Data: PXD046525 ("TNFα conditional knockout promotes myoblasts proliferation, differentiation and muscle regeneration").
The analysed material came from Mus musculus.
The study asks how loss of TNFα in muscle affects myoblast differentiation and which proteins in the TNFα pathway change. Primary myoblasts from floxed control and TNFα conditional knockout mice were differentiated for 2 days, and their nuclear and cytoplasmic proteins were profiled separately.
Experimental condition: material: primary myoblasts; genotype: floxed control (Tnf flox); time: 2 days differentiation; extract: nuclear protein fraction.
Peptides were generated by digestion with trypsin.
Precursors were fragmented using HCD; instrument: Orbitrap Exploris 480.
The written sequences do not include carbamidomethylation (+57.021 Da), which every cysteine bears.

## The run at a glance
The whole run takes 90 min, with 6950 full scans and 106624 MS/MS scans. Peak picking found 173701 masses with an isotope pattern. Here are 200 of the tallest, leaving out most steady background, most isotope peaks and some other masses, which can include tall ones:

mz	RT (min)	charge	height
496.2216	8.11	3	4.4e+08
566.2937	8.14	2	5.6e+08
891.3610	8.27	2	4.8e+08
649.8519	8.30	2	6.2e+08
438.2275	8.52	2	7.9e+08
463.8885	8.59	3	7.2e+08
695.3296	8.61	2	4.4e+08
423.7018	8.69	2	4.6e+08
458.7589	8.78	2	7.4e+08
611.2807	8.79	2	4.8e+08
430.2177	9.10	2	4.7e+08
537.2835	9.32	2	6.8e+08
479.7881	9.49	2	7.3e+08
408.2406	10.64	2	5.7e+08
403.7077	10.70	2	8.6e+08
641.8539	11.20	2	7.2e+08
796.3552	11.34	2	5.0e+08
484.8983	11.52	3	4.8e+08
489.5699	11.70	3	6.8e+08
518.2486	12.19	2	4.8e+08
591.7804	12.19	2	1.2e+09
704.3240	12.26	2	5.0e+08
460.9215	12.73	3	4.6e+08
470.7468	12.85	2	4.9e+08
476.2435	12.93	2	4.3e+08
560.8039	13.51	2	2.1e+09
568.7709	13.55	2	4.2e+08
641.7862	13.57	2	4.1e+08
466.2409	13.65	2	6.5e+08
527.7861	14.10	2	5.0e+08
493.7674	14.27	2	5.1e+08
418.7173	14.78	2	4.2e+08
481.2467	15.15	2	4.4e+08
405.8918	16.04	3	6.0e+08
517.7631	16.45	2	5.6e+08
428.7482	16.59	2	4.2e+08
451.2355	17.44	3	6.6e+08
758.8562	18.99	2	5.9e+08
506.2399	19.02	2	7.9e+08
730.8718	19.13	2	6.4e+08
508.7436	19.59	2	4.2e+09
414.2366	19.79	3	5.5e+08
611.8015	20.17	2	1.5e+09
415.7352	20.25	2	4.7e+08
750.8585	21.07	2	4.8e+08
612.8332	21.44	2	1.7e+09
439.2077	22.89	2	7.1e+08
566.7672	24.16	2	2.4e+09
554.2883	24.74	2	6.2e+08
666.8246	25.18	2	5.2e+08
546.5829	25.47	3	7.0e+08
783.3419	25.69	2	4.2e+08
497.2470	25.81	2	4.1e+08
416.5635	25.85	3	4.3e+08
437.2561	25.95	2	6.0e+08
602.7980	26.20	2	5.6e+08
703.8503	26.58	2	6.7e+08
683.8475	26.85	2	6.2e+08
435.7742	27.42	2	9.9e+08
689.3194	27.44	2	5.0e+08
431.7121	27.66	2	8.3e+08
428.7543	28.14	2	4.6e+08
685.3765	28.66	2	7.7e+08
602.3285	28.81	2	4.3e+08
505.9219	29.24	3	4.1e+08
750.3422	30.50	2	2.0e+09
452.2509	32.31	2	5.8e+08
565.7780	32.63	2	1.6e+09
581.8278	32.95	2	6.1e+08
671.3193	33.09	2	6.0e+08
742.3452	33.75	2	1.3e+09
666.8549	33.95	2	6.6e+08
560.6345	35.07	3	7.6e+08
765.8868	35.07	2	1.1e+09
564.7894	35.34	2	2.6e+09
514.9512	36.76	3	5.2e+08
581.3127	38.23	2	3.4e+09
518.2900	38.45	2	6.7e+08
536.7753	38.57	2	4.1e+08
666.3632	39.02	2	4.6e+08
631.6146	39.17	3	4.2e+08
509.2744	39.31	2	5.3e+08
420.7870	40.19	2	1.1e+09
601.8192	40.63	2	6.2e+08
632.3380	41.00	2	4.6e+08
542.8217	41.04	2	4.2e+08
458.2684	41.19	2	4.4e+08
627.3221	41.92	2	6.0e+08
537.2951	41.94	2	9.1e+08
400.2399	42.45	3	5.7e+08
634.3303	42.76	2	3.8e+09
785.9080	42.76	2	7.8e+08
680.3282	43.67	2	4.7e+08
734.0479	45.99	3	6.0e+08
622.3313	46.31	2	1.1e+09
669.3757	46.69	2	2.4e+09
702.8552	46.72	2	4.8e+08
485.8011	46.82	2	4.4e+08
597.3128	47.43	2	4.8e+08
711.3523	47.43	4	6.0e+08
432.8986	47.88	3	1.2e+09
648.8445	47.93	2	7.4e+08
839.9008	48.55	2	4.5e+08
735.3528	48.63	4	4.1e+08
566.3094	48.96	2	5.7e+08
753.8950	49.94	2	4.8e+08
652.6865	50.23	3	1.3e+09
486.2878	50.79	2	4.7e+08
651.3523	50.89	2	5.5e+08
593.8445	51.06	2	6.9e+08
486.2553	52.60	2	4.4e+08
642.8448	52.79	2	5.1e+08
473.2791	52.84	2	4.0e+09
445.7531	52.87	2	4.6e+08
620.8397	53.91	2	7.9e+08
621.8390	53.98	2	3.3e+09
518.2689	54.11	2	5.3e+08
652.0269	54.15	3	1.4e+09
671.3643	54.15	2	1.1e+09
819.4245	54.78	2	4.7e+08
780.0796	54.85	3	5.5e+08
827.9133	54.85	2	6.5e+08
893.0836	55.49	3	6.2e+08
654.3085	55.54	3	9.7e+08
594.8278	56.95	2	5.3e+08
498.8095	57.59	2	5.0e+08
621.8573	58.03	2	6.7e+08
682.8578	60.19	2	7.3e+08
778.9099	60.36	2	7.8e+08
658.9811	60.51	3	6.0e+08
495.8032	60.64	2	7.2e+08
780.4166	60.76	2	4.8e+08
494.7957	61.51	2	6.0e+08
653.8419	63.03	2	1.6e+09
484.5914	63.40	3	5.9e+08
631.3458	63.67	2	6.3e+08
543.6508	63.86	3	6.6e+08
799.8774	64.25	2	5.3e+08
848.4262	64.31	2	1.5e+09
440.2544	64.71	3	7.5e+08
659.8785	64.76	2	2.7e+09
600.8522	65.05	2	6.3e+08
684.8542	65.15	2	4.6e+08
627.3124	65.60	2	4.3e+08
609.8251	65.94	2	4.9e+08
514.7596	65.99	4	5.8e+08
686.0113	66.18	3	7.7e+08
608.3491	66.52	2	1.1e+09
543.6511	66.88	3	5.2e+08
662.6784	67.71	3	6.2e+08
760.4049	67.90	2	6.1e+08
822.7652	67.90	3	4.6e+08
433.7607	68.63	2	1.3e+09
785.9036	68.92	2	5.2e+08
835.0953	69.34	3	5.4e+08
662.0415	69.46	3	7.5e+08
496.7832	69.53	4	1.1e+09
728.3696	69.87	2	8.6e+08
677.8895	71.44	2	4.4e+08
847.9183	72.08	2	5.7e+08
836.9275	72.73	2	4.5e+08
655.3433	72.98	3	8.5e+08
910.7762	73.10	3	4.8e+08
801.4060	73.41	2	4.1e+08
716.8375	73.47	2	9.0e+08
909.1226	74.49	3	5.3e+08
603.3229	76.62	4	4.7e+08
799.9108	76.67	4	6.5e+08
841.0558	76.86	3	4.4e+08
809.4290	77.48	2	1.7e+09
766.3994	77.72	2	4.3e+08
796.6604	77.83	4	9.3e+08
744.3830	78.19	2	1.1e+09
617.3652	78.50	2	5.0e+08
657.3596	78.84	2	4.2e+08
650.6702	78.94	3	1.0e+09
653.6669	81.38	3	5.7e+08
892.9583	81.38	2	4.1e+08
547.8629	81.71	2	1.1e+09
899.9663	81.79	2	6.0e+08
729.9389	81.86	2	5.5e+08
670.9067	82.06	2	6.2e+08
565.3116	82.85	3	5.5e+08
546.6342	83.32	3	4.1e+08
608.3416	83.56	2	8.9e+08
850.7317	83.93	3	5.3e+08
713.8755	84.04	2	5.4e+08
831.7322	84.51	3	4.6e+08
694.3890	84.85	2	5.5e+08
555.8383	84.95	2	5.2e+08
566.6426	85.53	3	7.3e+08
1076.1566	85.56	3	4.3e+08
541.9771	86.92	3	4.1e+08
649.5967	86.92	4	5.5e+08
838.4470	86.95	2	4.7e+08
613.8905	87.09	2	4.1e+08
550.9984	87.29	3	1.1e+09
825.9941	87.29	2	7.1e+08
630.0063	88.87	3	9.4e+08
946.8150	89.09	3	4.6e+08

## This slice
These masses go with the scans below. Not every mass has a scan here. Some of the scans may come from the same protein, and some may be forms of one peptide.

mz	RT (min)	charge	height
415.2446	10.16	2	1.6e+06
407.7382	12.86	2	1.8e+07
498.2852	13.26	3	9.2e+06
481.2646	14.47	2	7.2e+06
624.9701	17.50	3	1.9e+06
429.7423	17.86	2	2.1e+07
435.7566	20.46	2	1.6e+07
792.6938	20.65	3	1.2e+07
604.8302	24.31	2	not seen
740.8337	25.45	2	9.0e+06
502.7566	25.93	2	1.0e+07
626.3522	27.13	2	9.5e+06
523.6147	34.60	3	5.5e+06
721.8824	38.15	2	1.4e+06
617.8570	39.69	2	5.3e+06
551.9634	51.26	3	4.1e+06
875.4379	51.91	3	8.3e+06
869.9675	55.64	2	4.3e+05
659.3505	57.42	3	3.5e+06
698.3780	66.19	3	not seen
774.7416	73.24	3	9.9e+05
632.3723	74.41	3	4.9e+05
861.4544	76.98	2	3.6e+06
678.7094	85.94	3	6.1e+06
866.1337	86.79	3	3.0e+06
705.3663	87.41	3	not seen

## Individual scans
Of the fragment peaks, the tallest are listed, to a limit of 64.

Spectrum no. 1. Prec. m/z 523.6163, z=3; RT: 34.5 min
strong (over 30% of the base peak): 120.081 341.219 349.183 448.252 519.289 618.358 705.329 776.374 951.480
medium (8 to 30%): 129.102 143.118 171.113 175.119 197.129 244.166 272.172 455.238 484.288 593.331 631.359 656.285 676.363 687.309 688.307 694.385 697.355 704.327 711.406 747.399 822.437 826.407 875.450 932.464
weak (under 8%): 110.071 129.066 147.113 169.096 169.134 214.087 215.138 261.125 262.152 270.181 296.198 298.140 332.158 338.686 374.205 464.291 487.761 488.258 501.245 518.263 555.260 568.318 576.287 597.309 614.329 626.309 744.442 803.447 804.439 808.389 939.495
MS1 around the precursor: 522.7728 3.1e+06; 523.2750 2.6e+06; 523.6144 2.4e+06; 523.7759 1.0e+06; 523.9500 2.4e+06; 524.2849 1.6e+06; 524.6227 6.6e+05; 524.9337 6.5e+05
Sequence: VPVPAETQEVAVSSR
Estimated confidence: 98%
Next best: none
From: Nascent polypeptide-associated complex subunit alpha, muscle-specific form (Naca, P70670)
Peaks accounted for: 175.119 = y1, 262.152 = y2, 349.183 = y3, 448.252 = y4, 519.289 = y5, 618.358 = y6, 747.399 = y7, 374.205 = y7++, 197.129 = b2, 296.198 = b3, 464.291 = b5, 593.331 = b6, 822.437 = b8, 951.480 = b9, 332.158 = y3-NH3, 676.363 = b7-H2O, 169.134 = a2, 143.118 = internal VA-CO, 169.096 = internal PA, 171.113 = internal VA, 270.181 = internal VAV, 298.140 = internal PAE, 656.285 = internal PAETQE

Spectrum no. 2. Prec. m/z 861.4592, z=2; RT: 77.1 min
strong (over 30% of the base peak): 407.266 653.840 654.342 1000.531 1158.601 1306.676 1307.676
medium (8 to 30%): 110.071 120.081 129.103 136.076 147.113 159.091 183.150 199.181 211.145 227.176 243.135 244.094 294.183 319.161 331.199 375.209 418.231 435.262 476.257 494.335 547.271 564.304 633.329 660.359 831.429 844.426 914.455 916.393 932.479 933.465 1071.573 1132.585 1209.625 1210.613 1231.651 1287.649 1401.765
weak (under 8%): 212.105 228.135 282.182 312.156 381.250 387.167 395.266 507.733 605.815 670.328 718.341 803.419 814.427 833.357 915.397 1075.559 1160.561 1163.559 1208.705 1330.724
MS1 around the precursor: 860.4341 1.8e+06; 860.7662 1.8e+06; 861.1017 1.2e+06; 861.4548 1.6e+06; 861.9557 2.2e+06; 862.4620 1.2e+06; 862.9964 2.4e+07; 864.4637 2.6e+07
Sequence: [-17.0265]-QPLLESAPGSVLESPSK
Estimated confidence: 90%
Next best: none
From: Nascent polypeptide-associated complex subunit alpha, muscle-specific form (Naca, P70670)
Peaks accounted for: 147.113 = y1, 331.199 = y3, 418.231 = y4, 547.271 = y5, 660.359 = y6, 1000.531 = y10, 1071.573 = y11, 1158.601 = y12, 1287.649 = y13, 435.262 = b4, 564.304 = b5, 129.103 = y1-H2O, 633.329 = b6-H2O, 294.183 = a3, 407.266 = a4

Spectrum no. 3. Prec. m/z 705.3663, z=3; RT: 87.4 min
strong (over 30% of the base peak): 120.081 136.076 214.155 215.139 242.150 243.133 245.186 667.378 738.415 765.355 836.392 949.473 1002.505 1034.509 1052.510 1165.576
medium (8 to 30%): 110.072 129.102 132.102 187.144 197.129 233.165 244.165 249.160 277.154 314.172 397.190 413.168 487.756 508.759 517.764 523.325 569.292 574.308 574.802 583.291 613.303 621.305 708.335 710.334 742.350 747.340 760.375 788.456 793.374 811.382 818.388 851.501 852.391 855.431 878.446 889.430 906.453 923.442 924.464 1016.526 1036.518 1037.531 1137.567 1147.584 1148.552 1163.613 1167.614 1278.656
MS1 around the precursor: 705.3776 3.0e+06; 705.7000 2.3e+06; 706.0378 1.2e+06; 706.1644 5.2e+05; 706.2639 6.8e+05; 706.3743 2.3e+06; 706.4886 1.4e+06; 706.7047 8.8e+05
Sequence: QIPTPEDAVTILAGSPLS[+79.9663]PK
Estimated confidence: 85%
Next best: something unlisted, 15%
From: Nascent polypeptide-associated complex subunit alpha, muscle-specific form (Naca, P70670)
Peaks accounted for: 244.165 = y2, 621.305 = y5, 708.335 = y6, 765.355 = y7, 836.392 = y8, 949.473 = y9, 1163.613 = y11, 242.150 = b2, 1052.510 = b10, 129.102 = y1-H2O, 523.325 = y5-H3PO4, 667.378 = y7-H3PO4, 747.340 = y7-H2O, 738.415 = y8-H3PO4, 818.388 = y8-H2O, 851.501 = y9-H3PO4, 1034.509 = b10-H2O, 1147.584 = b11-H2O, 214.155 = a2, 413.168 = internal PEDA

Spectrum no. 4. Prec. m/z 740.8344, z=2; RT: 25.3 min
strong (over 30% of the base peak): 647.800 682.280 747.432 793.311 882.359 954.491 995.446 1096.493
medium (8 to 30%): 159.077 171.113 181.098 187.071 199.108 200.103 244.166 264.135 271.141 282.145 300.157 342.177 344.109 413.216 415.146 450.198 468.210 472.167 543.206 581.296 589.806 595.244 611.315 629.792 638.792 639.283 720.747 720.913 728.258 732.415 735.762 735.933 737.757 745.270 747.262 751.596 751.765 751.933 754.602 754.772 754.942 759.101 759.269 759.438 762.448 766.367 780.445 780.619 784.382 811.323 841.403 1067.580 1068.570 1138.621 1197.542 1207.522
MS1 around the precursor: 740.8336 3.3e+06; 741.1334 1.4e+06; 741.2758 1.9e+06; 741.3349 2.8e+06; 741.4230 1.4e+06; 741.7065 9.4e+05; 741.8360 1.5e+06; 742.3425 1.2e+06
Sequence: DAPTTLAESPSS[+79.9663]PK
Estimated confidence: 90%
Next best: DAPTTLAESPS[+79.9663]SPK, 10%
From: Nascent polypeptide-associated complex subunit alpha, muscle-specific form (Naca, P70670)
Fragments explained for the leading candidate: 244.166 = y2, 595.244 = y5, 682.280 = y6, 811.323 = y7, 882.359 = y8, 995.446 = y9, 1096.493 = y10, 1197.542 = y11, 647.800 = y12++, 187.071 = b2, 793.311 = y7-H2O, 784.382 = y8-H3PO4, 638.792 = y12-H2O++, 639.283 = y12-NH3++, 468.210 = b5-H2O, 581.296 = b6-H2O, 159.077 = a2, 282.145 = internal PTT-H2O, 300.157 = internal PTT

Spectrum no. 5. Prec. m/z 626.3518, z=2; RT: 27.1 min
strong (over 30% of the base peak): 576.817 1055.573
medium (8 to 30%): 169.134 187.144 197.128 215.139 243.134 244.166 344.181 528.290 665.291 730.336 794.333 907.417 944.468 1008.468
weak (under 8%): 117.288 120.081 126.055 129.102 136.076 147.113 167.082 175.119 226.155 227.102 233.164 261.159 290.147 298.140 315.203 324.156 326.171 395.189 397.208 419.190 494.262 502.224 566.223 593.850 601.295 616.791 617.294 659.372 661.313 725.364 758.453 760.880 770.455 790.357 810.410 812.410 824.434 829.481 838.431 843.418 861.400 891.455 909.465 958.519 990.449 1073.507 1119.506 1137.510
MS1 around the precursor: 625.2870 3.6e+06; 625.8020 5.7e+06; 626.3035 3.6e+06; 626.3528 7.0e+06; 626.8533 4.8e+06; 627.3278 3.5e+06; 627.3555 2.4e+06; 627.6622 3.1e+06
Sequence: VPPEAVSASVAPK
Estimated confidence: 99%
Next best: none
From: Nascent polypeptide-associated complex subunit alpha, muscle-specific form (Naca, P70670)
Peaks accounted for: 147.113 = y1, 244.166 = y2, 315.203 = y3, 659.372 = y7, 829.481 = y9, 958.519 = y10, 1055.573 = y11, 528.290 = y11++, 576.817 = y12++, 197.128 = b2, 494.262 = b5, 838.431 = b9, 129.102 = y1-H2O, 226.155 = y2-H2O, 169.134 = a2, 227.102 = internal PE, 298.140 = internal PEA, 324.156 = internal PPE, 397.208 = internal PEAV

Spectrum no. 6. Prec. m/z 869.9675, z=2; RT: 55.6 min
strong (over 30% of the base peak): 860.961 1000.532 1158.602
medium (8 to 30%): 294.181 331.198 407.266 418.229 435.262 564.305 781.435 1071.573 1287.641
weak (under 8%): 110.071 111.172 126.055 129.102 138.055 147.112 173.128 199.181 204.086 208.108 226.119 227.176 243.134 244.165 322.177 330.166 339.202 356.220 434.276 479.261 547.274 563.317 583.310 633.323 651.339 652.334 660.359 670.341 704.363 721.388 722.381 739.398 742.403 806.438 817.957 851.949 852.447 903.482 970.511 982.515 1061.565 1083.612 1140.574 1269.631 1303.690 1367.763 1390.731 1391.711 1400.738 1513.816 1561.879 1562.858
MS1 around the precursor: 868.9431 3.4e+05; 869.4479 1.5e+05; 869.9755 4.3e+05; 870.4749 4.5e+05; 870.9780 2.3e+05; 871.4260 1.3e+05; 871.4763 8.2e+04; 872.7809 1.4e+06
Against scan 2, the neutral mass is about 17.02 Da heavier. The peaks in common include that scan's y3, y4, y5, y6, y10, y11, y12 and y13.
Sequence: QPLLESAPGSVLESPSK
Estimated confidence: 99%
Next best: none
From: Nascent polypeptide-associated complex subunit alpha, muscle-specific form (Naca, P70670)
Peaks accounted for: 147.112 = y1, 331.198 = y3, 418.229 = y4, 547.274 = y5, 660.359 = y6, 903.482 = y9, 1000.532 = y10, 1071.573 = y11, 1158.602 = y12, 1287.641 = y13, 1400.738 = y14, 1513.816 = y15, 226.119 = b2, 339.202 = b3, 739.398 = b7, 129.102 = y1-H2O, 742.403 = y7-NH3, 982.515 = y10-H2O, 1269.631 = y13-H2O, 208.108 = b2-H2O, 322.177 = b3-NH3, 434.276 = b4-H2O, 435.262 = b4-NH3, 563.317 = b5-H2O, 564.305 = b5-NH3, 651.339 = b6-NH3, 721.388 = b7-H2O, 722.381 = b7-NH3, 1061.565 = b11-H2O, 1303.690 = b13-H2O, 1390.731 = b14-H2O, 1391.711 = b14-NH3, 860.961 = precursor-H2O++, 199.181 = internal LL-CO, 227.176 = internal LL, 243.134 = internal LE, 330.166 = internal LES, 356.220 = internal LLE, 583.310 = internal PGSVLE

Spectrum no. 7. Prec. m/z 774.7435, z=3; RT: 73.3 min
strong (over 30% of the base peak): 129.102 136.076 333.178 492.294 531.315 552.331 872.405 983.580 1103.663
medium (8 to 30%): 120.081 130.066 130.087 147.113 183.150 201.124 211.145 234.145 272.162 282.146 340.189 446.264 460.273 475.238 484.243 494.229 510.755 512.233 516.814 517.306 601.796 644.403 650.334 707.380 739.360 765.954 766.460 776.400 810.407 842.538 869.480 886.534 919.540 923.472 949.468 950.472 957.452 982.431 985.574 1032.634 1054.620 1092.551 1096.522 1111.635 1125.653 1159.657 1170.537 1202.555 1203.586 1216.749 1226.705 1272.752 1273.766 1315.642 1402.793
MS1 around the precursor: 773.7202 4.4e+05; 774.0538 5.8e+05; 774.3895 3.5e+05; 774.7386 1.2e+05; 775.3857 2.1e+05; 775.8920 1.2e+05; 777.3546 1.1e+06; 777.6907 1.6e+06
Sequence: ETPTTPSPEGVTAAPLEIPISSK
Estimated confidence: 90%
Next best: none
From: Nascent polypeptide-associated complex subunit alpha, muscle-specific form (Naca, P70670)
Peaks accounted for: 147.113 = y1, 234.145 = y2, 531.315 = y5, 644.403 = y6, 886.534 = y8, 983.580 = y9, 492.294 = y9++, 1054.620 = y10, 1125.653 = y11, 1226.705 = y12, 1096.522 = b11, 129.102 = y1-H2O, 130.087 = y1-NH3, 512.233 = b5-H2O, 272.162 = internal VTA, 282.146 = internal PSP, 340.189 = internal PLE, 484.243 = internal PTTPS

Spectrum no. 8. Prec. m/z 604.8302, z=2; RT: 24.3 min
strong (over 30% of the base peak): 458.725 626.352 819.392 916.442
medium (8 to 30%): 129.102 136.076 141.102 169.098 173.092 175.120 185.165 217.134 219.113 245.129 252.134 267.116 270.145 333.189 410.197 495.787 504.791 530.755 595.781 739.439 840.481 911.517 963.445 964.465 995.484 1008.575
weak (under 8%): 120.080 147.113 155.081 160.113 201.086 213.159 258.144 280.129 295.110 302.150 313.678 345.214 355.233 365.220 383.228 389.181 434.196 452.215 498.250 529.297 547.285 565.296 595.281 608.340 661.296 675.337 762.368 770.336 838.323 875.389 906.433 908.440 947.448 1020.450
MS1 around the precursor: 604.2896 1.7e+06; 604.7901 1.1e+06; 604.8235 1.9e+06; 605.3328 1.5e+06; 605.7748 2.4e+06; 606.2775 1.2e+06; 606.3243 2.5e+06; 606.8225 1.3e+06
Sequence: EAPATLPPSPTK
Estimated confidence: 99%
Next best: none
From: Nascent polypeptide-associated complex subunit alpha, muscle-specific form (Naca, P70670)
Peaks accounted for: 147.113 = y1, 345.214 = y3, 529.297 = y5, 626.352 = y6, 313.678 = y6++, 739.439 = y7, 840.481 = y8, 911.517 = y9, 1008.575 = y10, 504.791 = y10++, 201.086 = b2, 129.102 = y1-H2O, 608.340 = y6-H2O, 495.787 = y10-H2O++, 280.129 = b3-H2O, 452.215 = b5-H2O, 565.296 = b6-H2O, 173.092 = a2, 270.145 = a3, 383.228 = internal PATL

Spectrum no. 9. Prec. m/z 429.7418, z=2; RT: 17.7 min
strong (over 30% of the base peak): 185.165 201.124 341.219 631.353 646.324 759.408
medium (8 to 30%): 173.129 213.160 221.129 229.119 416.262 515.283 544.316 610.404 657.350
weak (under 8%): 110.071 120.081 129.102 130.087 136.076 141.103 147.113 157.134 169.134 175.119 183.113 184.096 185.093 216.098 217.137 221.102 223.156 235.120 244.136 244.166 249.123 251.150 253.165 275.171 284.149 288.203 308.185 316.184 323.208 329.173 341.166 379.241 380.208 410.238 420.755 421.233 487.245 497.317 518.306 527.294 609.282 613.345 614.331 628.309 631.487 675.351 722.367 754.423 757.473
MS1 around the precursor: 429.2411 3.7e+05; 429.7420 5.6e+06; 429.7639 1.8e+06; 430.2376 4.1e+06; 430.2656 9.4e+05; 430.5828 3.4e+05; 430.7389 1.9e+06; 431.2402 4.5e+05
Sequence: VLMSSPPK
Estimated confidence: 99%
Next best: none
From: Nascent polypeptide-associated complex subunit alpha, muscle-specific form (Naca, P70670)
Peaks accounted for: 147.113 = y1, 244.166 = y2, 341.219 = y3, 515.283 = y5, 646.324 = y6, 759.408 = y7, 380.208 = y7++, 213.160 = b2, 129.102 = y1-H2O, 130.087 = y1-NH3, 323.208 = y3-H2O, 410.238 = y4-H2O, 628.309 = y6-H2O, 185.165 = a2, 421.233 = precursor-NH3++, 185.093 = internal SP
Probably co-isolated: TFLRPPK (2+, m/z 429.76): 249.123 = b2, 497.317 = y4, 518.306 = b4, 610.404 = y5, 757.473 = y6

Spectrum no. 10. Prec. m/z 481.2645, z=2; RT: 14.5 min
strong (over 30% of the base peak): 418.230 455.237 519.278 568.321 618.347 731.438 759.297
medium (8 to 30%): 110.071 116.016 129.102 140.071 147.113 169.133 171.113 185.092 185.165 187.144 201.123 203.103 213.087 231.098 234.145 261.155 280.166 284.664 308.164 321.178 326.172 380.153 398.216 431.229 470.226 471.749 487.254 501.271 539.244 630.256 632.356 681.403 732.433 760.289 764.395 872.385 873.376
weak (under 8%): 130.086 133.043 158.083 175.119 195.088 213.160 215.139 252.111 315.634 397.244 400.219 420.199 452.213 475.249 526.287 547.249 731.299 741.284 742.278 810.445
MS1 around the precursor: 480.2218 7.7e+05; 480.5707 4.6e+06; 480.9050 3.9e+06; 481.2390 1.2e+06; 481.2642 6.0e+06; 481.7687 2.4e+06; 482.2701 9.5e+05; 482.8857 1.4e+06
Sequence: ETLVTPSSK
Estimated confidence: 99%
Next best: none
From: Nascent polypeptide-associated complex subunit alpha, muscle-specific form (Naca, P70670)
Peaks accounted for: 147.113 = y1, 234.145 = y2, 321.178 = y3, 418.230 = y4, 519.278 = y5, 618.347 = y6, 231.098 = b2, 129.102 = y1-H2O, 130.086 = y1-NH3, 400.219 = y4-H2O, 501.271 = y5-H2O, 213.087 = b2-H2O, 326.172 = b3-H2O, 526.287 = b5-H2O, 203.103 = a2

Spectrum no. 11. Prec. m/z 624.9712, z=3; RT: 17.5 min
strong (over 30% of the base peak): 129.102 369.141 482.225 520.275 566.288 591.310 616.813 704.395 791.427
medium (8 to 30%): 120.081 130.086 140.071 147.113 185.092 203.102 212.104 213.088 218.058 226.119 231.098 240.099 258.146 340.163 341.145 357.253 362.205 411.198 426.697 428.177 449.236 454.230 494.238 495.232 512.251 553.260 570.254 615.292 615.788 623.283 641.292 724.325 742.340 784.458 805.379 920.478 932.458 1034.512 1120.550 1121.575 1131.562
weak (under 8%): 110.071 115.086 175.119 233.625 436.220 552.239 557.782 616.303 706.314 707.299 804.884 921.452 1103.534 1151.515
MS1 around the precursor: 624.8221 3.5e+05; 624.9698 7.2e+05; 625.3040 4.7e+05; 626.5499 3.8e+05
Sequence: ETPQNATPNESLAASSQK
Estimated confidence: 99%
Next best: none
From: Nascent polypeptide-associated complex subunit alpha, muscle-specific form (Naca, P70670)
Peaks accounted for: 147.113 = y1, 362.205 = y3, 449.236 = y4, 520.275 = y5, 591.310 = y6, 704.395 = y7, 791.427 = y8, 920.478 = y9, 1034.512 = y10, 1131.562 = y11, 566.288 = y11++, 616.813 = y12++, 231.098 = b2, 570.254 = b5, 641.292 = b6, 742.340 = b7, 129.102 = y1-H2O, 130.086 = y1-NH3, 258.146 = y2-NH3, 213.088 = b2-H2O, 552.239 = b5-H2O, 623.283 = b6-H2O, 724.325 = b7-H2O, 203.102 = a2, 212.104 = internal PN, 226.119 = internal PQ, 340.163 = internal PQN, 341.145 = internal PNE, 411.198 = internal PQNA, 428.177 = internal PNES, 512.251 = internal PQNAT

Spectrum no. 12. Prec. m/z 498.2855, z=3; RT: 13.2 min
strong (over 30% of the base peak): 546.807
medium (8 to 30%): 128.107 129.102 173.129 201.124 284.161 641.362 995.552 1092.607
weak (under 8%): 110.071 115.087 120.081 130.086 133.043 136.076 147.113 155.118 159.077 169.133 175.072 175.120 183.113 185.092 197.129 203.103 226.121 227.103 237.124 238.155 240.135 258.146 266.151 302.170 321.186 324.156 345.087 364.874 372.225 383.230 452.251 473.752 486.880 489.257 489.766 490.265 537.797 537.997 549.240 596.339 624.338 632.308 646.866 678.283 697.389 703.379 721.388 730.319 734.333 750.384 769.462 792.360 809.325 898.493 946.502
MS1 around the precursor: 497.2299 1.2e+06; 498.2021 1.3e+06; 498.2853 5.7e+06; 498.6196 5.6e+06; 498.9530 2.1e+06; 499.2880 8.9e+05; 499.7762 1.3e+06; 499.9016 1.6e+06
Sequence: VTTVPPEKPATPQK
Estimated confidence: 99%
Next best: none
From: Nascent polypeptide-associated complex subunit alpha, muscle-specific form (Naca, P70670)
Peaks accounted for: 147.113 = y1, 372.225 = y3, 641.362 = y6, 321.186 = y6++, 769.462 = y7, 898.493 = y8, 995.552 = y9, 1092.607 = y10, 546.807 = y10++, 596.339 = y11++, 646.866 = y12++, 697.389 = y13++, 201.124 = b2, 302.170 = b3, 129.102 = y1-H2O, 130.086 = y1-NH3, 258.146 = y2-NH3, 624.338 = y6-NH3, 489.766 = y9-NH3++, 537.797 = y10-H2O++, 183.113 = b2-H2O, 284.161 = b3-H2O, 383.230 = b4-H2O, 173.129 = a2, 169.133 = internal VP-CO, 185.092 = internal TT-H2O, 197.129 = internal VP, 203.103 = internal TT, 226.121 = internal PQ, 227.103 = internal PE, 324.156 = internal PPE, 452.251 = internal PPEK

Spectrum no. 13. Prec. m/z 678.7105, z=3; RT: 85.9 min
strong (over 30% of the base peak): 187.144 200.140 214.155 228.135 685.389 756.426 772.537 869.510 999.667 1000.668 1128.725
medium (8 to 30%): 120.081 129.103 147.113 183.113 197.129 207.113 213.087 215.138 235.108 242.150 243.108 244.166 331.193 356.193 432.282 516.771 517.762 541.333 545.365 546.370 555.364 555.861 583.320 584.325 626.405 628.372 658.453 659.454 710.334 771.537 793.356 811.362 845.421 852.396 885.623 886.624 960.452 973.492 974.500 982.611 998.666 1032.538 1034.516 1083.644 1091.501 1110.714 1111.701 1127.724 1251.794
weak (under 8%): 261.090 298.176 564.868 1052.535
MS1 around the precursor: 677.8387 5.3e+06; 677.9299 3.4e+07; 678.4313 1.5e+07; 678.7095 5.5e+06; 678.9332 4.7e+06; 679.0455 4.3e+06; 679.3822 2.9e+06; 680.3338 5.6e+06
Against scan 3, the neutral mass is about 79.97 Da lighter. Shared peaks include that scan's b2 and y2. Moved by the same mass: scan 3's y5 to 541.333, y6 to 628.372, y7 to 685.389, y8 to 756.426, y9 to 869.510.
Sequence: QIPTPEDAVTILAGSPLSPK
Estimated confidence: 99%
Next best: none
From: Nascent polypeptide-associated complex subunit alpha, muscle-specific form (Naca, P70670)
Peaks accounted for: 147.113 = y1, 244.166 = y2, 541.333 = y5, 628.372 = y6, 685.389 = y7, 756.426 = y8, 869.510 = y9, 1083.644 = y11, 242.150 = b2, 1052.535 = b10, 129.103 = y1-H2O, 1034.516 = b10-H2O, 214.155 = a2, 298.176 = internal SPL
Probably co-isolated: NLQNLLILTAIK (2+, m/z 677.43): 228.135 = b2, 356.193 = b3, 432.282 = y4, 545.365 = y5, 583.320 = b5, 658.453 = y6, 771.537 = y7, 998.666 = y9

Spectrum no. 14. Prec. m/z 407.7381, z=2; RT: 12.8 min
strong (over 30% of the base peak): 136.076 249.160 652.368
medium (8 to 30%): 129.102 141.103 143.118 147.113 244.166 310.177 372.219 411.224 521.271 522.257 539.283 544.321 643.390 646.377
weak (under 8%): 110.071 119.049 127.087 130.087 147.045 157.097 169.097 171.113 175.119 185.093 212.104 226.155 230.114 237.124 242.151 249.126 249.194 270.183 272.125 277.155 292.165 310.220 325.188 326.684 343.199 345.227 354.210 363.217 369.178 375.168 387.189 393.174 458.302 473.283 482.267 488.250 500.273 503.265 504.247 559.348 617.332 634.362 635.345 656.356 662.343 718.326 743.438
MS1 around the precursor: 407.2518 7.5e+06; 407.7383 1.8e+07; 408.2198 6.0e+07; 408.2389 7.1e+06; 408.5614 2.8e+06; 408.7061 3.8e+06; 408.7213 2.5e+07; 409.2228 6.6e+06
Sequence: APSTTIPK
Estimated confidence: 99%
Next best: none
From: Nascent polypeptide-associated complex subunit alpha, muscle-specific form (Naca, P70670)
Peaks accounted for: 147.113 = y1, 244.166 = y2, 458.302 = y4, 559.348 = y5, 646.377 = y6, 743.438 = y7, 372.219 = y7++, 169.097 = b2, 129.102 = y1-H2O, 130.087 = y1-NH3, 226.155 = y2-H2O, 363.217 = y7-H2O++, 141.103 = a2

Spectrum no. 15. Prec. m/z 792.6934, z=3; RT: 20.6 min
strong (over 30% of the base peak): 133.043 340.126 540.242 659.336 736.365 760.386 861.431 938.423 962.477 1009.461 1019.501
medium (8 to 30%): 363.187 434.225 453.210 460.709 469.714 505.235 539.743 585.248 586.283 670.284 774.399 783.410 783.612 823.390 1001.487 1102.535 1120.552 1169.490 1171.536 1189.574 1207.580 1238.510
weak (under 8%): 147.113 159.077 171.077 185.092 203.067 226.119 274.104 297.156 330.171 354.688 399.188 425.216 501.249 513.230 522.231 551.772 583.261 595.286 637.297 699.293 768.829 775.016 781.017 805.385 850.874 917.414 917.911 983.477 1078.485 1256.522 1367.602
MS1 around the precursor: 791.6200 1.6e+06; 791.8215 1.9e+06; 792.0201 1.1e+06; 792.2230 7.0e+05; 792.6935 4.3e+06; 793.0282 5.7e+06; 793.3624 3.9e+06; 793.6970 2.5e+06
Sequence: DSHISPVSDACSTGTTTPQASEK
Estimated confidence: 99%
Next best: none
From: Nascent polypeptide-associated complex subunit alpha, muscle-specific form (Naca, P70670)
Peaks accounted for: 147.113 = y1, 363.187 = y3, 434.225 = y4, 659.336 = y6, 330.171 = y6++, 760.386 = y7, 861.431 = y8, 962.477 = y9, 1019.501 = y10, 1120.552 = y11, 1207.580 = y12, 1367.602 = y13, 203.067 = b2, 340.126 = b3, 453.210 = b4, 540.242 = b5, 637.297 = b6, 736.365 = b7, 823.390 = b8, 938.423 = b9, 469.714 = b9++, 1009.461 = b10, 505.235 = b10++, 1169.490 = b11, 585.248 = b11++, 1256.522 = b12, 1001.487 = y10-H2O, 501.249 = y10-H2O++, 1102.535 = y11-H2O, 551.772 = y11-H2O++, 1189.574 = y12-H2O, 595.286 = y12-H2O++, 768.829 = y15-NH3++, 522.231 = b5-H2O, 805.385 = b8-H2O, 460.709 = b9-H2O++, 1238.510 = b12-H2O, 670.284 = b13-H2O++, 425.216 = a4, 159.077 = internal TG, 185.092 = internal SP, 226.119 = internal PQ, 274.104 = internal SDA, 297.156 = internal PQA, 399.188 = internal PVSD, 513.230 = internal PQASE, 133.043 = immonium C(cam)

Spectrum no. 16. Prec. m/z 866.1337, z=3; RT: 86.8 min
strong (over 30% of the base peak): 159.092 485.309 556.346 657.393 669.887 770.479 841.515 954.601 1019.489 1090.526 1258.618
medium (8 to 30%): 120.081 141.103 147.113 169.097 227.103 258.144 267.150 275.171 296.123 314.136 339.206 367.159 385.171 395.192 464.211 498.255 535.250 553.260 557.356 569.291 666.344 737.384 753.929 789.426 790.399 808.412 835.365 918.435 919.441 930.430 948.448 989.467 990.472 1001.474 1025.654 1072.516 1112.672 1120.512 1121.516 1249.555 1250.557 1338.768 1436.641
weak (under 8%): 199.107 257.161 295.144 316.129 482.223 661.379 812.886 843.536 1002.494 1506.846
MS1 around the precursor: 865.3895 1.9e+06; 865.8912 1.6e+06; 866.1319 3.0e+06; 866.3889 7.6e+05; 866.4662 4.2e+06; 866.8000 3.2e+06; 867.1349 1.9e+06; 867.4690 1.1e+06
Sequence: GPTAFTEMLAAPAPESALAITAPIQK
Estimated confidence: 99%
Next best: none
From: Nascent polypeptide-associated complex subunit alpha, muscle-specific form (Naca, P70670)
Peaks accounted for: 147.113 = y1, 275.171 = y2, 485.309 = y4, 556.346 = y5, 657.393 = y6, 770.479 = y7, 841.515 = y8, 954.601 = y9, 1112.672 = y11, 1338.768 = y13, 669.887 = y13++, 1506.846 = y15, 753.929 = y15++, 835.365 = b8, 948.448 = b9, 1019.489 = b10, 1090.526 = b11, 1258.618 = b13, 257.161 = y2-H2O, 258.144 = y2-NH3, 661.379 = y13-NH3++, 1001.474 = b10-H2O, 1072.516 = b11-H2O, 141.103 = internal AP-CO, 169.097 = internal AP, 199.107 = internal PT, 227.103 = internal PE, 296.123 = internal PES-H2O, 314.136 = internal PES, 339.206 = internal PIQ, 385.171 = internal APES, 395.192 = internal PAPE, 482.223 = internal PAPES, 498.255 = internal PESAL, 553.260 = internal PAPESA, 569.291 = internal PESALA, 120.081 = immonium F
Probably co-isolated: FFWEMAEEEGWIR (2+, m/z 865.39): 295.144 = b2, 918.435 = y7, 989.467 = y8, 1120.512 = y9, 1249.555 = y10

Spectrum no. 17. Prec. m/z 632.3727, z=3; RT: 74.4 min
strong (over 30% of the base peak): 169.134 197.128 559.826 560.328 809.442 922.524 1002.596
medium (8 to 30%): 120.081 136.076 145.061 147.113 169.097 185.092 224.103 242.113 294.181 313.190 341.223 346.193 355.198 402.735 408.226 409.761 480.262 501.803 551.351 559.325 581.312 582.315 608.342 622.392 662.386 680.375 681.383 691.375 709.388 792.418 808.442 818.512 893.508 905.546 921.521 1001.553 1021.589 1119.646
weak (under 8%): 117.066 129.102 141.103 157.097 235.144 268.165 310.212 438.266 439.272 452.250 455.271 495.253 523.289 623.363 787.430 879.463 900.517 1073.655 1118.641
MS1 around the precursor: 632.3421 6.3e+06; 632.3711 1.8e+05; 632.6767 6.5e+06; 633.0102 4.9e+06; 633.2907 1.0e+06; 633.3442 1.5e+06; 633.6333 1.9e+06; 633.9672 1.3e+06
Sequence: PAPAASLTLAPSPVAPLPPK
Estimated confidence: 99%
Next best: none
From: Nascent polypeptide-associated complex subunit alpha, muscle-specific form (Naca, P70670)
Peaks accounted for: 147.113 = y1, 341.223 = y3, 551.351 = y5, 622.392 = y6, 818.512 = y8, 409.761 = y8++, 905.546 = y9, 1002.596 = y10, 501.803 = y10++, 169.097 = b2, 408.226 = b5, 495.253 = b6, 608.342 = b7, 709.388 = b8, 893.508 = b10, 129.102 = y1-H2O, 691.375 = b8-H2O, 141.103 = a2, 268.165 = internal PVA, 355.198 = internal SPVA, 452.250 = internal PSPVA

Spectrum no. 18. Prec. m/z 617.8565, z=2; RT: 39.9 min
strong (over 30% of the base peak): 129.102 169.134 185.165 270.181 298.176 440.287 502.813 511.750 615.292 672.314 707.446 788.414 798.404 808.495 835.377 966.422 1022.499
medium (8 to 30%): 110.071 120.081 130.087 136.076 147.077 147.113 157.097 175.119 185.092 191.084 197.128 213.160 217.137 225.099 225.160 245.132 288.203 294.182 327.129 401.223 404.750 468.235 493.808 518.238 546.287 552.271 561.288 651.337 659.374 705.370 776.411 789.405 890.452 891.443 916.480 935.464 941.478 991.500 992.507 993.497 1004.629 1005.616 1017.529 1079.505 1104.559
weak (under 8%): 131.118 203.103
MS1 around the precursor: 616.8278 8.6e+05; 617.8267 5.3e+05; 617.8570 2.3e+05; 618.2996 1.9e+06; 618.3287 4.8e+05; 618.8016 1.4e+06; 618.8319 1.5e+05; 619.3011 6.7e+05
Sequence: ETPVTPAVPPVK
Estimated confidence: 90%
Next best: none
From: Nascent polypeptide-associated complex subunit alpha, muscle-specific form (Naca, P70670)
Peaks accounted for: 147.113 = y1, 440.287 = y4, 707.446 = y7, 808.495 = y8, 404.750 = y8++, 502.813 = y10++, 129.102 = y1-H2O, 130.087 = y1-NH3, 493.808 = y10-H2O++, 203.103 = a2

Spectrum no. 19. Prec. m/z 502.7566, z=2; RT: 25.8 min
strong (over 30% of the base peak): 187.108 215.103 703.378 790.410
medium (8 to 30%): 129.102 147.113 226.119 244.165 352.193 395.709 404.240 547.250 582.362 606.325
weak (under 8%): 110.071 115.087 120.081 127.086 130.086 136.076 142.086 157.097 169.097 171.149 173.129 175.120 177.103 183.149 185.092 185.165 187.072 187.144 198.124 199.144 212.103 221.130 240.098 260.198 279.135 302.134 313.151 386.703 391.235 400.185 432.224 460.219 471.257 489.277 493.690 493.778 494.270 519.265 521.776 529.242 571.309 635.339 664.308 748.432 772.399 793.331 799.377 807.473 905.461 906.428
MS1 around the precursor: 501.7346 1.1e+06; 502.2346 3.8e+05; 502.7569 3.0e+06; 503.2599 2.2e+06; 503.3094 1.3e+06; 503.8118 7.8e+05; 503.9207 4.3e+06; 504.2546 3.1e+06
Sequence: DVSPSQFPK
Estimated confidence: 99%
Next best: none
From: Nascent polypeptide-associated complex subunit alpha, muscle-specific form (Naca, P70670)
Peaks accounted for: 147.113 = y1, 244.165 = y2, 391.235 = y3, 606.325 = y5, 703.378 = y6, 352.193 = y6++, 790.410 = y7, 395.709 = y7++, 215.103 = b2, 302.134 = b3, 129.102 = y1-H2O, 130.086 = y1-NH3, 772.399 = y7-H2O, 386.703 = y7-H2O++, 187.108 = a2, 157.097 = internal SP-CO, 185.092 = internal SP, 313.151 = internal PSQ, 400.185 = internal SPSQ, 460.219 = internal PSQF, 120.081 = immonium F

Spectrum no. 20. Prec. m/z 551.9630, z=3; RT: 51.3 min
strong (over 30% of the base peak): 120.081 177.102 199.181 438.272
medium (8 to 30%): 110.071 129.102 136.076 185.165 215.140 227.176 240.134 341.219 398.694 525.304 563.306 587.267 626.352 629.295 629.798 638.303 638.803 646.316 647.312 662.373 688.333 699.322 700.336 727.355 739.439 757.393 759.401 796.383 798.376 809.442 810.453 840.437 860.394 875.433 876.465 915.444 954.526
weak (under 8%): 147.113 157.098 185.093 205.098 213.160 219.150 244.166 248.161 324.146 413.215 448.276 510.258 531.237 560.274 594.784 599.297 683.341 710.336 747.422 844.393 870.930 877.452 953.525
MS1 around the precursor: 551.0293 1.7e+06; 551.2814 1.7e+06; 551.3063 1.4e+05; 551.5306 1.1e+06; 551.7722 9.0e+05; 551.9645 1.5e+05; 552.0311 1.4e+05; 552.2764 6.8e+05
Sequence: SPVSDTLSGALTSPPPK
Estimated confidence: 99%
Next best: none
From: Nascent polypeptide-associated complex subunit alpha, muscle-specific form (Naca, P70670)
Peaks accounted for: 147.113 = y1, 244.166 = y2, 341.219 = y3, 438.272 = y4, 525.304 = y5, 626.352 = y6, 739.439 = y7, 954.526 = y10, 185.093 = b2, 587.267 = b6, 915.444 = b10, 129.102 = y1-H2O, 157.098 = a2

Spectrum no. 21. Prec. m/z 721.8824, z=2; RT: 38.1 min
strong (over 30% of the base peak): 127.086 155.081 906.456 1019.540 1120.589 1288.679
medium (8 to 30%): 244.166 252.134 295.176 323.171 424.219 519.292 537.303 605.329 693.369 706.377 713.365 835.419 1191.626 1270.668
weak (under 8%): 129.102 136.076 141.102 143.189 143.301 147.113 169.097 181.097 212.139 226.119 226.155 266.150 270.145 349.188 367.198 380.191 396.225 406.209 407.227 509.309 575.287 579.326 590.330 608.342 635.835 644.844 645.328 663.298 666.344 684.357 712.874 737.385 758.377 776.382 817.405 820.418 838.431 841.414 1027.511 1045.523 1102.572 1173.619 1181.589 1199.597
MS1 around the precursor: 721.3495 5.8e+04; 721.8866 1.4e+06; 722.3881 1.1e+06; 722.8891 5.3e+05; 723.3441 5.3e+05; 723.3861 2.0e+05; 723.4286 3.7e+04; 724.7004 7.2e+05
Sequence: GPPATLAETPTYPK
Estimated confidence: 99%
Next best: none
From: Nascent polypeptide-associated complex subunit alpha, muscle-specific form (Naca, P70670)
Peaks accounted for: 147.113 = y1, 244.166 = y2, 407.227 = y3, 605.329 = y5, 706.377 = y6, 835.419 = y7, 906.456 = y8, 1019.540 = y9, 1120.589 = y10, 1191.626 = y11, 1288.679 = y12, 644.844 = y12++, 693.369 = y13++, 155.081 = b2, 252.134 = b3, 323.171 = b4, 424.219 = b5, 537.303 = b6, 608.342 = b7, 737.385 = b8, 838.431 = b9, 1199.597 = b12, 129.102 = y1-H2O, 226.155 = y2-H2O, 817.405 = y7-H2O, 1102.572 = y10-H2O, 1173.619 = y11-H2O, 1270.668 = y12-H2O, 635.835 = y12-H2O++, 684.357 = y13-H2O++, 406.209 = b5-H2O, 519.292 = b6-H2O, 590.330 = b7-H2O, 820.418 = b9-H2O, 1181.589 = b12-H2O, 127.086 = a2, 295.176 = a4, 396.225 = a5, 509.309 = a6, 712.874 = precursor-H2O++, 713.365 = precursor-NH3++, 141.102 = internal PA-CO, 169.097 = internal PA, 266.150 = internal PPA, 270.145 = internal PAT, 367.198 = internal PPAT, 136.076 = immonium Y

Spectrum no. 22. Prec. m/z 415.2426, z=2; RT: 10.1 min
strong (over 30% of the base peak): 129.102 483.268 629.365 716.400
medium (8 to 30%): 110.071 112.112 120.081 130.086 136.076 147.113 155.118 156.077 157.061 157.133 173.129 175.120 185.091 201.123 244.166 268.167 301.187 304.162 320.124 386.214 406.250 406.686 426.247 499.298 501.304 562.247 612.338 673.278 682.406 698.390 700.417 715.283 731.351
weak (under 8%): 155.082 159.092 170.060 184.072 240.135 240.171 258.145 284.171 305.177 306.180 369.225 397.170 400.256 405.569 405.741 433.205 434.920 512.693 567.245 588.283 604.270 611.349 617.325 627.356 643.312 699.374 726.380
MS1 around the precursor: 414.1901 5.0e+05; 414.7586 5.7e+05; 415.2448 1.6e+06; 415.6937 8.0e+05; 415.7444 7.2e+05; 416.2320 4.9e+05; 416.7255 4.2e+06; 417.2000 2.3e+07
Sequence: LSQTVGPK
Estimated confidence: 99%
Next best: none
From: Nascent polypeptide-associated complex subunit alpha, muscle-specific form (Naca, P70670)
Peaks accounted for: 147.113 = y1, 244.166 = y2, 301.187 = y3, 400.256 = y4, 501.304 = y5, 629.365 = y6, 716.400 = y7, 201.123 = b2, 129.102 = y1-H2O, 130.086 = y1-NH3, 611.349 = y6-H2O, 612.338 = y6-NH3, 306.180 = y6-H2O++, 698.390 = y7-H2O, 699.374 = y7-NH3, 173.129 = a2, 240.135 = internal TVG-H2O, 258.145 = internal TVG

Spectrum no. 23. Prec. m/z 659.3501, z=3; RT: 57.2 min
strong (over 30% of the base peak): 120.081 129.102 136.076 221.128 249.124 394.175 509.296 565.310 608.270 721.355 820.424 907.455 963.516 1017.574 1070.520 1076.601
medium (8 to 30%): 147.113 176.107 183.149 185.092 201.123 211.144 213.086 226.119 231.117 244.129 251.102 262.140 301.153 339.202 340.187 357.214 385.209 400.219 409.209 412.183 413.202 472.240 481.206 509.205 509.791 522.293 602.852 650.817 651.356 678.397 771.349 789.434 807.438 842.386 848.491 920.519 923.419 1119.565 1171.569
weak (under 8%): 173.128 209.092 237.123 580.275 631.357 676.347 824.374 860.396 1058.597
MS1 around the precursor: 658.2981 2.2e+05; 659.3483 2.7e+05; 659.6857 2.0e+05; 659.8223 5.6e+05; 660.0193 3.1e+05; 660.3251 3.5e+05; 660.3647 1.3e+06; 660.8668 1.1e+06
Sequence: ETSLEGATAVPLEIPPSHK
Estimated confidence: 90%
Next best: none
From: Nascent polypeptide-associated complex subunit alpha, muscle-specific form (Naca, P70670)
Peaks accounted for: 147.113 = y1, 565.310 = y5, 678.397 = y6, 807.438 = y7, 920.519 = y8, 1017.574 = y9, 509.296 = y9++, 860.396 = b9, 129.102 = y1-H2O, 226.119 = y4-NH3++, 789.434 = y7-H2O, 213.086 = b2-H2O, 413.202 = b4-H2O, 771.349 = b8-H2O, 842.386 = b9-H2O, 244.129 = internal ATA, 301.153 = internal GATA, 340.187 = internal PLE

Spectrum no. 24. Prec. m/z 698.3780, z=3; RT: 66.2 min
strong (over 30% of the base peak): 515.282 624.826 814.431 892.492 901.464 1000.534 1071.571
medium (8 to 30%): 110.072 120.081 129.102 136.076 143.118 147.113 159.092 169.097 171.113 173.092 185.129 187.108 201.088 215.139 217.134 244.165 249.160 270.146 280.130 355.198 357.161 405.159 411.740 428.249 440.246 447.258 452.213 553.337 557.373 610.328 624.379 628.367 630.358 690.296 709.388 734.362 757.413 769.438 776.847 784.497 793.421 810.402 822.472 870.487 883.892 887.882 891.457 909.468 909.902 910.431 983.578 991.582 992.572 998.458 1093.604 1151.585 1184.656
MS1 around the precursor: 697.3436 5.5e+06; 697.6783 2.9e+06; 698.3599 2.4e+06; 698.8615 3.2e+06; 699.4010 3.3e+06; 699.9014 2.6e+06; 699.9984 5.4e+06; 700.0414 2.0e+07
Sequence: EAPATPSVGVIAVSGEISPSPK
Estimated confidence: 99%
Next best: none
From: Nascent polypeptide-associated complex subunit alpha, muscle-specific form (Naca, P70670)
Peaks accounted for: 147.113 = y1, 244.165 = y2, 428.249 = y4, 515.282 = y5, 628.367 = y6, 757.413 = y7, 814.431 = y8, 901.464 = y9, 1000.534 = y10, 1071.571 = y11, 1184.656 = y12, 201.088 = b2, 810.402 = b9, 909.468 = b10, 129.102 = y1-H2O, 280.130 = b3-H2O, 452.213 = b5-H2O, 891.457 = b10-H2O, 173.092 = a2, 270.146 = a3, 143.118 = internal AV-CO, 169.097 = internal AP, 171.113 = internal AV, 185.129 = internal IA, 187.108 = internal SV, 553.337 = internal PSVGVI
Probably co-isolated: FPCVVYINEVR (2+, m/z 698.36): 405.159 = b3, 630.358 = y5, 793.421 = y6, 892.492 = y7, 1151.585 = y9

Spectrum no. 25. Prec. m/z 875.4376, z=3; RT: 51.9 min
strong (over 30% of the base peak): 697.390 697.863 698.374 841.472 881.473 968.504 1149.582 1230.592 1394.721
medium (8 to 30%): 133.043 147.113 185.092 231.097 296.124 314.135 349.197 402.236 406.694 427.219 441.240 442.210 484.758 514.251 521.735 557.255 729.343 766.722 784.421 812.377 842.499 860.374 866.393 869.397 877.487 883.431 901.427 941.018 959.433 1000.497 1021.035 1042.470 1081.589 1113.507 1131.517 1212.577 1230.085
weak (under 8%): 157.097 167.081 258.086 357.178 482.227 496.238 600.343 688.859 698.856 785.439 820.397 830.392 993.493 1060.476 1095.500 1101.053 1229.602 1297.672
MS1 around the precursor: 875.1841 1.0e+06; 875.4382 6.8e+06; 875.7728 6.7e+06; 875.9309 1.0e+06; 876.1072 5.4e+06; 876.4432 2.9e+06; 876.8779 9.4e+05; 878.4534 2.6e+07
Sequence: ETPATSSEGVTAVPSEISPSPPTPASK
Estimated confidence: 99%
Next best: none
From: Nascent polypeptide-associated complex subunit alpha, muscle-specific form (Naca, P70670)
Peaks accounted for: 147.113 = y1, 402.236 = y4, 600.343 = y6, 697.390 = y7, 349.197 = y7++, 784.421 = y8, 881.473 = y9, 441.240 = y9++, 968.504 = y10, 484.758 = y10++, 1081.589 = y11, 1297.672 = y13, 1394.721 = y14, 697.863 = y14++, 231.097 = b2, 860.374 = b9, 959.433 = b10, 1060.476 = b11, 1131.517 = b12, 1230.592 = b13, 688.859 = y14-H2O++, 482.227 = b5-H2O, 1042.470 = b11-H2O, 1113.507 = b12-H2O, 1212.577 = b13-H2O, 157.097 = internal GV, 167.081 = internal PS-H2O, 185.092 = internal PS, 296.124 = internal PSE-H2O, 314.135 = internal PSE, 357.178 = internal PATS, 427.219 = internal PSEI, 514.251 = internal PSEIS

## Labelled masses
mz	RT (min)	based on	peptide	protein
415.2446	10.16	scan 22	LSQTVGPK	Naca
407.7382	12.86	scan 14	APSTTIPK	Naca
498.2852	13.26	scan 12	VTTVPPEKPATPQK	Naca
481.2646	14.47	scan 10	ETLVTPSSK	Naca
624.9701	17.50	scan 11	ETPQNATPNESLAASSQK	Naca
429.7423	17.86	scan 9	VLMSSPPK	Naca
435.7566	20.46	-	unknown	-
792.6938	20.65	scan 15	DSHISPVSDACSTGTTTPQASEK	Naca
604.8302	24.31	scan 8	EAPATLPPSPTK	Naca
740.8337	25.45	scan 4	DAPTTLAESPSS[+79.9663]PK (site uncertain)	Naca
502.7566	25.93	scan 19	DVSPSQFPK	Naca
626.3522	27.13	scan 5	VPPEAVSASVAPK	Naca
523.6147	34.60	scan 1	VPVPAETQEVAVSSR	Naca
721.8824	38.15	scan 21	GPPATLAETPTYPK	Naca
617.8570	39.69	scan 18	ETPVTPAVPPVK	Naca
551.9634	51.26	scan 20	SPVSDTLSGALTSPPPK	Naca
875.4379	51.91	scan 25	ETPATSSEGVTAVPSEISPSPPTPASK	Naca
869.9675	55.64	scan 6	QPLLESAPGSVLESPSK	Naca
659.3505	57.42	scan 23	ETSLEGATAVPLEIPPSHK	Naca
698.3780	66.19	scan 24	EAPATPSVGVIAVSGEISPSPK	Naca
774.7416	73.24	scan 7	ETPTTPSPEGVTAAPLEIPISSK	Naca
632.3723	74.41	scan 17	PAPAASLTLAPSPVAPLPPK	Naca
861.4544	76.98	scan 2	[-17.0265]-QPLLESAPGSVLESPSK	Naca
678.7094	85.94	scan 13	QIPTPEDAVTILAGSPLSPK	Naca
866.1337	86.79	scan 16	GPTAFTEMLAAPAPESALAITAPIQK	Naca
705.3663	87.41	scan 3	QIPTPEDAVTILAGSPLS[+79.9663]PK	Naca

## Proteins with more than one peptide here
- Scans 1, 2, 3, 4, 5, 6, 7, 8, 9, 10, 11, 12, 13, 14, 15, 16, 17, 18, 19, 20, 21, 22, 23, 24 and 25: 23 peptides of Nascent polypeptide-associated complex subunit alpha, muscle-specific form (Naca, P70670). These scans cover residues 927-935, 951-981, 1105-1122, 1160-1179, 1189-1210, 1238-1264, 1394-1416, 1426-1434, 1436-1462, 1481-1494, 1507-1520, 1529-1555, 1571-1582, 1625-1632, 1711-1718, 1753-1775, 1781-1806 and 1890-1939 of its 2187 residues.